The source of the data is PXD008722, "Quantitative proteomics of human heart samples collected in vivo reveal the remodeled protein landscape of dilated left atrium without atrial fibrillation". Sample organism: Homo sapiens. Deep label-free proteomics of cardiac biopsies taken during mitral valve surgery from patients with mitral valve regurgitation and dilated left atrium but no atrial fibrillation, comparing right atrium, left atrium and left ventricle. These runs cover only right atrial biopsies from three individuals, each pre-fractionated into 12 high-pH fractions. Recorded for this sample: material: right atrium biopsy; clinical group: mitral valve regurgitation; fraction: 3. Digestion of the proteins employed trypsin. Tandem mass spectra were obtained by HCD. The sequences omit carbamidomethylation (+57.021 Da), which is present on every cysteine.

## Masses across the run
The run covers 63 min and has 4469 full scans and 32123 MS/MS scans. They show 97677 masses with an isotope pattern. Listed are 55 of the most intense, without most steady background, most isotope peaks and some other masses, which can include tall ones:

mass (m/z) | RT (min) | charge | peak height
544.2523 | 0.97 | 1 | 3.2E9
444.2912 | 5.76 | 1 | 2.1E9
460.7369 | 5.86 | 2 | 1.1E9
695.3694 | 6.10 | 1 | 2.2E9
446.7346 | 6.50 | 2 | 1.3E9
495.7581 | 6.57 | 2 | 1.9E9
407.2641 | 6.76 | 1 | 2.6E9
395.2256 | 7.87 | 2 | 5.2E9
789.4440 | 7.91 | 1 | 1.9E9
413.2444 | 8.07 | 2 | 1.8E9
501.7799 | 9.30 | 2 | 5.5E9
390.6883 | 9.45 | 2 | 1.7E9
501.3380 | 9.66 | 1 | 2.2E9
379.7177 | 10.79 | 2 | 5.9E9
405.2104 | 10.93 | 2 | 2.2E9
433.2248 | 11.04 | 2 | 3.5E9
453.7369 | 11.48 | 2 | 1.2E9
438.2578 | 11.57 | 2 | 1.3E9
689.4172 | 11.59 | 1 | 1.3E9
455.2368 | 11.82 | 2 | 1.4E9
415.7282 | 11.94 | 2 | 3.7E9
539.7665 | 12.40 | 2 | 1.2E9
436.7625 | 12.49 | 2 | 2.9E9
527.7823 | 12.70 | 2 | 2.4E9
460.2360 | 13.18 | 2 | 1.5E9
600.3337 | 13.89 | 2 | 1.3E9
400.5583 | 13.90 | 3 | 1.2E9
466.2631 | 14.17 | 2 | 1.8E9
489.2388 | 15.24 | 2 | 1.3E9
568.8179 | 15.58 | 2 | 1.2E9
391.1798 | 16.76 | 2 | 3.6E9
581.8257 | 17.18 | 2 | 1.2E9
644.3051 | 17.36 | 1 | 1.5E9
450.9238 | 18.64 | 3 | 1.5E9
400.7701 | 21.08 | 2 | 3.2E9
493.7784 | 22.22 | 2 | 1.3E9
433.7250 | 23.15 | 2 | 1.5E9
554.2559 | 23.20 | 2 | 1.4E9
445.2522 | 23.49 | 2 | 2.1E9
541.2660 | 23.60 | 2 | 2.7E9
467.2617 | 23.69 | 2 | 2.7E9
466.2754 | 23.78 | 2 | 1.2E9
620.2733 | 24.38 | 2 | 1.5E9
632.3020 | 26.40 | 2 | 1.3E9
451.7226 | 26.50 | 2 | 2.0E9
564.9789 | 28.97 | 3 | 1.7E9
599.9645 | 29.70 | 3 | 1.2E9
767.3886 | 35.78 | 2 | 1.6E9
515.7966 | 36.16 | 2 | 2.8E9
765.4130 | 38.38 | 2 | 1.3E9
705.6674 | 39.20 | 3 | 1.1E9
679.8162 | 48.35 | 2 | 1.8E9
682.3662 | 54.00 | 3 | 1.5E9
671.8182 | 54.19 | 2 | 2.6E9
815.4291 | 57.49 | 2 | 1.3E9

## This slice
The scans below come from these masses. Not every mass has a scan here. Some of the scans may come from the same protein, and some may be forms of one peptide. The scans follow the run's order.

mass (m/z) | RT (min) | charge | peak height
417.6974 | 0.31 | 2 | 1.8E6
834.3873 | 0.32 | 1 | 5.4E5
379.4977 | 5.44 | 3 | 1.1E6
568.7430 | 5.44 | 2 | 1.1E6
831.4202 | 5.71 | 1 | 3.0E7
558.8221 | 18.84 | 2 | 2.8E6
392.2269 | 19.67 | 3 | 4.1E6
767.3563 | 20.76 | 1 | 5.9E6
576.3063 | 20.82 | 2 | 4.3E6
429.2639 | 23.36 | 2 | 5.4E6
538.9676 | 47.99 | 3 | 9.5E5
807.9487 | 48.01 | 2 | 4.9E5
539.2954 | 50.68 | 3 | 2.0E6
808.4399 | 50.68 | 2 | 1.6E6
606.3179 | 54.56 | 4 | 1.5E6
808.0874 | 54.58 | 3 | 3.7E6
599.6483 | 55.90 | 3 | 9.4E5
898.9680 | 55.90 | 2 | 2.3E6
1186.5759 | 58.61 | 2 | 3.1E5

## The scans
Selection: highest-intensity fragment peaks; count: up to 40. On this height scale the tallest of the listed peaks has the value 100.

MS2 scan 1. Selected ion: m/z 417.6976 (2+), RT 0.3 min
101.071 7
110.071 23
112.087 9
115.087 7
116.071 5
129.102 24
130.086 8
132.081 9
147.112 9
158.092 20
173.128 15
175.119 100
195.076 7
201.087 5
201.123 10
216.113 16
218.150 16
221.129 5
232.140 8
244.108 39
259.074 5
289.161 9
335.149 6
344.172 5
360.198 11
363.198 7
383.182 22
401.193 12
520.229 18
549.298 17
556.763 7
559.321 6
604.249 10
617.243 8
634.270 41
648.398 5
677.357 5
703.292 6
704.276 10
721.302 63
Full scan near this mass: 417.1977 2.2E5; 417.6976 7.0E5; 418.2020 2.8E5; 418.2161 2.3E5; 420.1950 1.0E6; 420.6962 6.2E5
Proposed sequence: LSNCANR
How sure: almost certain
From: Protein O-GlcNAcase (OGA, O60502)
Labelled peaks: 175.119 y1 | 289.161 y2 | 360.198 y3 | 520.229 y4 | 634.270 y5 | 721.302 y6 | 201.123 b2 | 158.092 y1-NH3 | 617.243 y5-NH3 | 703.292 y6-H2O | 704.276 y6-NH3 | 173.128 a2 | 112.087 imm R-NH3

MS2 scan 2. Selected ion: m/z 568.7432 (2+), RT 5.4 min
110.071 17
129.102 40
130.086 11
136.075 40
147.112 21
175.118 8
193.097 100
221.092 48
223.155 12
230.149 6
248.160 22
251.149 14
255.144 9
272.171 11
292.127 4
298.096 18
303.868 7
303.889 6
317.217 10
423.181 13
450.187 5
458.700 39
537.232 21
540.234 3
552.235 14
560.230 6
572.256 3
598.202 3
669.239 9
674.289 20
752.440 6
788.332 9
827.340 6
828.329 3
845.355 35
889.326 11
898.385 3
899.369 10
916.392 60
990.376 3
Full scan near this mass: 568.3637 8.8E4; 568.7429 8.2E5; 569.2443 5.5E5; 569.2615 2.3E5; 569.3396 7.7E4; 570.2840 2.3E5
Proposed sequence: GYAGNHCETK
How sure: almost certain
From: Lactadherin (MFGE8, Q08431)
Labelled peaks: 147.112 y1 | 248.160 y2 | 537.232 y4 | 674.289 y5 | 788.332 y6 | 845.355 y7 | 423.181 y7²⁺ | 916.392 y8 | 458.700 y8²⁺ | 540.234 y9²⁺ | 221.092 b2 | 292.127 b3 | 889.326 b8 | 990.376 b9 | 129.102 y1-H2O | 130.086 y1-NH3 | 230.149 y2-H2O | 827.340 y7-H2O | 828.329 y7-NH3 | 898.385 y8-H2O | 899.369 y8-NH3 | 450.187 y8-NH3²⁺ | 193.097 a2 | 560.230 parent-NH3²⁺ | 298.096 int HC | 110.071 imm H | 136.075 imm Y

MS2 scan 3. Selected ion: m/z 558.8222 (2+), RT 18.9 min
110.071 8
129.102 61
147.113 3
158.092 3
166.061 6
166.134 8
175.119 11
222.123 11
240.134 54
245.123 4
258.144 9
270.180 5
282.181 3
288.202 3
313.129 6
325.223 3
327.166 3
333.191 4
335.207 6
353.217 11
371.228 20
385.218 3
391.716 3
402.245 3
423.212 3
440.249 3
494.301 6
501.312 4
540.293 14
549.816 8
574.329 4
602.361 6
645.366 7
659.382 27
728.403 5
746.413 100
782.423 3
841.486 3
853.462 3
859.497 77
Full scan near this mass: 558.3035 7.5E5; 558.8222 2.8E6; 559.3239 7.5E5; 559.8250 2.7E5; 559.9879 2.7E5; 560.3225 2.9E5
Proposed sequence: EKISGTVNIR
How sure: almost certain
From: Threonine--tRNA ligase 1, cytoplasmic (TARS1, P26639)
Labelled peaks: 175.119 y1 | 288.202 y2 | 402.245 y3 | 501.312 y4 | 602.361 y5 | 659.382 y6 | 746.413 y7 | 859.497 y8 | 494.301 y9²⁺ | 258.144 b2 | 371.228 b3 | 158.092 y1-NH3 | 385.218 y3-NH3 | 728.403 y7-H2O | 841.486 y8-H2O | 240.134 b2-H2O | 353.217 b3-H2O | 440.249 b4-H2O | 549.816 parent-H2O²⁺

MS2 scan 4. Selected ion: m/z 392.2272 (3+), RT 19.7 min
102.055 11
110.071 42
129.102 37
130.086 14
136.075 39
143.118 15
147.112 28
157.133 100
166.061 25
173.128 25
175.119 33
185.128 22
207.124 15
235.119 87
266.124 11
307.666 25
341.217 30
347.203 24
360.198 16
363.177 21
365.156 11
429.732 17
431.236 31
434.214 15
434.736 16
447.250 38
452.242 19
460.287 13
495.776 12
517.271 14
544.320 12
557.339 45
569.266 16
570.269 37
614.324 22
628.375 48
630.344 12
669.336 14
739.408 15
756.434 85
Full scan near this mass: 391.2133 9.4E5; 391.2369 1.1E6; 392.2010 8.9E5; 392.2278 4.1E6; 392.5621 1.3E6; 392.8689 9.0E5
Proposed sequence: ALPHQAPLTAR
How sure: almost certain
From: Ras-like protein family member 12 (RASL12, Q9NYN1)
Labelled peaks: 175.119 y1 | 347.203 y3 | 460.287 y4 | 557.339 y5 | 628.375 y6 | 756.434 y7 | 447.250 y8²⁺ | 495.776 y9²⁺ | 185.128 b2 | 739.408 y7-NH3 | 157.133 a2 | 207.124 int PH-CO | 235.119 int PH | 266.124 int HQ | 363.177 int PHQ | 434.214 int PHQA | 110.071 imm H

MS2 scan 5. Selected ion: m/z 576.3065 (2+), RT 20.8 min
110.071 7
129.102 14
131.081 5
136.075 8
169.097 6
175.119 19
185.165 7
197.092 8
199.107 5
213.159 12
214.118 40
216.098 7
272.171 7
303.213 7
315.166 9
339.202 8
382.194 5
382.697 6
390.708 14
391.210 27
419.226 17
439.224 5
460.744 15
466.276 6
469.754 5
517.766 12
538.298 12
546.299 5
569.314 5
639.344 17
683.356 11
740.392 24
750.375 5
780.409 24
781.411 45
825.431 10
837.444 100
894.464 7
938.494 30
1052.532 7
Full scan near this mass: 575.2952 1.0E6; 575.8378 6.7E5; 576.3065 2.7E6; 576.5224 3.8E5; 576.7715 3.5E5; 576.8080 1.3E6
Proposed sequence: VNTPTTTVYR
How sure: almost certain
From: Threonine--tRNA ligase 1, cytoplasmic (TARS1, P26639)
Labelled peaks: 175.119 y1 | 538.298 y4 | 639.344 y5 | 740.392 y6 | 837.444 y7 | 419.226 y7²⁺ | 938.494 y8 | 469.754 y8²⁺ | 1052.532 y9 | 214.118 b2 | 315.166 b3 | 460.744 y8-H2O²⁺ | 517.766 y9-H2O²⁺ | 197.092 b2-NH3 | 199.107 int TP | 216.098 int NT | 136.075 imm Y

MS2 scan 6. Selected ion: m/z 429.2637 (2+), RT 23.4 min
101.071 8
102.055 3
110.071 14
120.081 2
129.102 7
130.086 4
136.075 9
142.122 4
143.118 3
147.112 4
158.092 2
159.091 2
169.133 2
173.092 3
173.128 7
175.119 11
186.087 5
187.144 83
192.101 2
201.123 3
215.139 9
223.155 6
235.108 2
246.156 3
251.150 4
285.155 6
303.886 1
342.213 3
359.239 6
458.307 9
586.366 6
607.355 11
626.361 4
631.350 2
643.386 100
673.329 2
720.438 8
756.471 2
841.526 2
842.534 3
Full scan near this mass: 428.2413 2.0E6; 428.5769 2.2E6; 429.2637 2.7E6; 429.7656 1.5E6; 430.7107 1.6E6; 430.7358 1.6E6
Proposed sequence: TIGQVLAR
How sure: more likely than not
Next best: TIGNLIAR [less likely]
From: EKC/KEOPS complex subunit TP53RK (TP53RK, Q96S44), if the peptide is right
Labelled peaks, taking the likeliest candidate: 175.119 y1 | 246.156 y2 | 359.239 y3 | 458.307 y4 | 586.366 y5 | 643.386 y6 | 756.471 y7 | 215.139 b2 | 158.092 y1-NH3 | 342.213 y3-NH3 | 626.361 y6-NH3 | 187.144 a2 | 186.087 int GQ | 285.155 int GQV | 101.071 imm Q

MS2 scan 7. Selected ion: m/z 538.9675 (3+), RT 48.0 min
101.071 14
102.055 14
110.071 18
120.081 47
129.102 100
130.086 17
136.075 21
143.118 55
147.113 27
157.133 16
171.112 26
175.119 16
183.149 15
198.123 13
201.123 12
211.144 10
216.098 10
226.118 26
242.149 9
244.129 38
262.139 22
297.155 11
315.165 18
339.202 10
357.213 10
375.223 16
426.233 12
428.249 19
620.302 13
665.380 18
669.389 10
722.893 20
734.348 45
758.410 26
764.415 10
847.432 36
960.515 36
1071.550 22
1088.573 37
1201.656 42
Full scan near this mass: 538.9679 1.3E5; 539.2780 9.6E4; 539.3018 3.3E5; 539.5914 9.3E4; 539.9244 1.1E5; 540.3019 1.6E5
Proposed sequence: VADKIQLINNMLDK
How sure: almost certain
From: Phosphoglycerate kinase 1 (PGK1, P00558)
Labelled peaks: 147.113 y1 | 262.139 y2 | 375.223 y3 | 620.302 y5 | 734.348 y6 | 847.432 y7 | 960.515 y8 | 1088.573 y9 | 1201.656 y10 | 665.380 y11²⁺ | 722.893 y12²⁺ | 758.410 y13²⁺ | 171.112 b2 | 129.102 y1-H2O | 130.086 y1-NH3 | 244.129 y2-H2O | 357.213 y3-H2O | 1071.550 y9-NH3 | 143.118 a2 | 242.149 int IQ | 315.165 int ADK | 428.249 int ADKI | 101.071 imm Q

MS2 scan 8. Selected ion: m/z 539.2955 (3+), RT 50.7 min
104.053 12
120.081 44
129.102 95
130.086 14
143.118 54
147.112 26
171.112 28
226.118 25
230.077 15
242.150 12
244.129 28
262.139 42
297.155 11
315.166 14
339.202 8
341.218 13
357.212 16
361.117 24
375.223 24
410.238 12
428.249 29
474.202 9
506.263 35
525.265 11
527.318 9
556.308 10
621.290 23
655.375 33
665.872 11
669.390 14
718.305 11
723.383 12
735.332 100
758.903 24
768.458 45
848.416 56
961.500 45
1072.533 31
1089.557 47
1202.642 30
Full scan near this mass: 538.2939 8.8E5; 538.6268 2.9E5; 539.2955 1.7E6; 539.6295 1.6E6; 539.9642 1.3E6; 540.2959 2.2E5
Relative to scan 7, this peptide measures about 0.98 Da heavier. The peaks in common include that scan's b2, y1, y2 and y3. Shifted by that mass: scan 7's y5 to 621.290, y6 to 735.332, y7 to 848.416, y8 to 961.500, y9 to 1089.557.
Proposed sequence: VADKIQLINN(+0.98)MLDK
How sure: almost certain
From: Phosphoglycerate kinase 1 (PGK1, P00558)
Labelled peaks: 147.112 y1 | 262.139 y2 | 375.223 y3 | 506.263 y4 | 621.290 y5 | 735.332 y6 | 848.416 y7 | 961.500 y8 | 1089.557 y9 | 1202.642 y10 | 665.872 y11²⁺ | 723.383 y12²⁺ | 758.903 y13²⁺ | 171.112 b2 | 527.318 b5 | 655.375 b6 | 768.458 b7 | 129.102 y1-H2O | 130.086 y1-NH3 | 244.129 y2-H2O | 357.212 y3-H2O | 718.305 y6-NH3 | 1072.533 y9-NH3 | 143.118 a2 | 230.077 int NN(+0.98) | 242.150 int IQ | 315.166 int ADK | 341.218 int LIN | 361.117 int NN(+0.98)M | 428.249 int ADKI | 474.202 int INN(+0.98)M | 104.053 imm M

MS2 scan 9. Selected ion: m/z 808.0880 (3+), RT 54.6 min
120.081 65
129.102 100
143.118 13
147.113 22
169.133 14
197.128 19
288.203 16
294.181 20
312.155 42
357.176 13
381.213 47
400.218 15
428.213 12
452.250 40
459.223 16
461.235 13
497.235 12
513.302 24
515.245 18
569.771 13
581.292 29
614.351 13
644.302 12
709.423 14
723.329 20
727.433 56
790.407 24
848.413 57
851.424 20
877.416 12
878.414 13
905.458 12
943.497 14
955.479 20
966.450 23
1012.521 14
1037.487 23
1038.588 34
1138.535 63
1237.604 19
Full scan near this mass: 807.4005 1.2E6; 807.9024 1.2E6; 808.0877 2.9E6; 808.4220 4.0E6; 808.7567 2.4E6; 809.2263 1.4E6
Proposed sequence: N(+0.98)GVKITLPVDFVTADKFDENAK
How sure: highly likely
From: Phosphoglycerate kinase 1 (PGK1, P00558)
Labelled peaks: 147.113 y1 | 461.235 y4 | 723.329 y6 | 851.424 y7 | 966.450 y8 | 1037.487 y9 | 1138.535 y10 | 569.771 y10²⁺ | 1237.604 y11 | 848.413 y15²⁺ | 955.479 y17²⁺ | 400.218 b4 | 513.302 b5 | 614.351 b6 | 727.433 b7 | 1038.588 b10 | 129.102 y1-H2O | 709.423 b7-H2O | 169.133 int PV-CO | 197.128 int PV | 312.155 int PVD | 459.223 int PVDF | 120.081 imm F

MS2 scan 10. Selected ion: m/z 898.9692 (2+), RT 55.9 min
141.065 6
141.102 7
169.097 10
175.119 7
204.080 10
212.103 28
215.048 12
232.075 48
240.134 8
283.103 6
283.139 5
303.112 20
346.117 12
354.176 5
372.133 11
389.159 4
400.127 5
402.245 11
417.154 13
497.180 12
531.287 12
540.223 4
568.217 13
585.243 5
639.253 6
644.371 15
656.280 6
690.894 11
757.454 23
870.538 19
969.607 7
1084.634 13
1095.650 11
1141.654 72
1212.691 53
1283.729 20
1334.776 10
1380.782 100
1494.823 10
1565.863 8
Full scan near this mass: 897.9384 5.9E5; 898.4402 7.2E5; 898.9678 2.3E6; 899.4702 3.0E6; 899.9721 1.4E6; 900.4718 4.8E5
Proposed sequence: ACANPAAGS(+27.99)VILLENLR
How sure: highly likely
From: Phosphoglycerate kinase 1 (PGK1, P00558)
Labelled peaks: 175.119 y1 | 402.245 y3 | 531.287 y4 | 644.371 y5 | 757.454 y6 | 870.538 y7 | 969.607 y8 | 1084.634 y9 | 1141.654 y10 | 1212.691 y11 | 1283.729 y12 | 1380.782 y13 | 690.894 y13²⁺ | 1494.823 y14 | 1565.863 y15 | 232.075 b2 | 303.112 b3 | 417.154 b4 | 585.243 b6 | 656.280 b7 | 400.127 b4-NH3 | 497.180 b5-NH3 | 568.217 b6-NH3 | 639.253 b7-NH3 | 204.080 a2 | 389.159 a4 | 141.102 int PA-CO | 169.097 int PA | 212.103 int NP | 240.134 int PAA | 283.139 int ANP | 346.117 int CAN | 354.176 int ANPA

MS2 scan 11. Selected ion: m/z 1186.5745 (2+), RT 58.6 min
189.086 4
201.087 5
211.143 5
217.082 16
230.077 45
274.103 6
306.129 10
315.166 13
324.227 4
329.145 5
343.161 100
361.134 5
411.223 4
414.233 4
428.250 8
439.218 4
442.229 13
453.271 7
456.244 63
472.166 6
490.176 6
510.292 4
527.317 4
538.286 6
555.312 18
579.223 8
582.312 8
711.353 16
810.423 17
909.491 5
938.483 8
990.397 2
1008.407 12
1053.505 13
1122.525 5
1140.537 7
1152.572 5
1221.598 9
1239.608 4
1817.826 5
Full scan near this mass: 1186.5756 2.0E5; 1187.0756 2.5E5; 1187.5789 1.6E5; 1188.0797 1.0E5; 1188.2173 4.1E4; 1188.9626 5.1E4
Proposed sequence: DNLIVPILEEEVQN(+0.98)SVSGESEA
How sure: about even
Next best: DNLIVPILEEEVQ(+0.98)NSVSGESEA [less likely]
From: MOB-like protein phocein (MOB4, Q9Y3A3)
Labelled peaks, taking the likeliest candidate: 306.129 y3 | 579.223 y6 | 1008.407 y10 | 1817.826 y17 | 230.077 b2 | 343.161 b3 | 456.244 b4 | 555.312 b5 | 201.087 y2-H2O | 990.397 y10-H2O | 439.218 b4-NH3 | 538.286 b5-NH3 | 315.166 a3 | 428.250 a4 | 527.317 a5 | 189.086 int ES-CO | 211.143 int PI | 217.082 int ES | 274.103 int SGE | 324.227 int PIL | 361.134 int SGES | 453.271 int PILE | 582.312 int PILEE | 711.353 int PILEEE

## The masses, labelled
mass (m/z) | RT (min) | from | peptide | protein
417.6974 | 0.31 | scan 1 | LSNCANR | OGA
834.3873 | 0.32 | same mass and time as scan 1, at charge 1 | LSNCANR | OGA
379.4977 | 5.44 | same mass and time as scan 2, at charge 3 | GYAGNHCETK | MFGE8
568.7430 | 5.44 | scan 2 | GYAGNHCETK | MFGE8
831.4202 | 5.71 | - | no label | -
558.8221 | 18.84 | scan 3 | EKISGTVNIR | TARS1
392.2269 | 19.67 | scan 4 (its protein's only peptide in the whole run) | ALPHQAPLTAR | RASL12 (rests on one peptide)
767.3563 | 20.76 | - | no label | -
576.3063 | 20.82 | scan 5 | VNTPTTTVYR | TARS1
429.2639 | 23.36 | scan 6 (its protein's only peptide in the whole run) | TIGQVLAR (uncertain) | TP53RK, if the peptide is right (rests on one peptide)
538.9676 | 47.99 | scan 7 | VADKIQLINNMLDK | PGK1
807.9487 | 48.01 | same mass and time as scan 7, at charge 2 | VADKIQLINNMLDK | PGK1
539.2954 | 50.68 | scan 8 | VADKIQLINN(+0.98)MLDK | PGK1
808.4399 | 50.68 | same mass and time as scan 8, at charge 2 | VADKIQLINN(+0.98)MLDK | PGK1
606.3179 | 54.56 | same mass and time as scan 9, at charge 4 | N(+0.98)GVKITLPVDFVTADKFDENAK | PGK1
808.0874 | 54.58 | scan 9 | N(+0.98)GVKITLPVDFVTADKFDENAK | PGK1
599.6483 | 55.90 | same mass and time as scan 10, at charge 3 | ACANPAAGS(+27.99)VILLENLR | PGK1
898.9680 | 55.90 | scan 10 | ACANPAAGS(+27.99)VILLENLR | PGK1
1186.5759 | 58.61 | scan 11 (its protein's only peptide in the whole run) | DNLIVPILEEEVQN(+0.98)SVSGESEA (site uncertain) | MOB4 (rests on one peptide)

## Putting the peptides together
- Scans 3 and 5: 2 peptides of Threonine--tRNA ligase 1, cytoplasmic (TARS1, P26639). These scans cover residues 244-253 and 680-689 of its 723 residues.
- Scans 7, 8, 9 and 10: 3 peptides of Phosphoglycerate kinase 1 (PGK1, P00558). These scans cover residues 107-123, 217-230 and 276-297 of its 417 residues.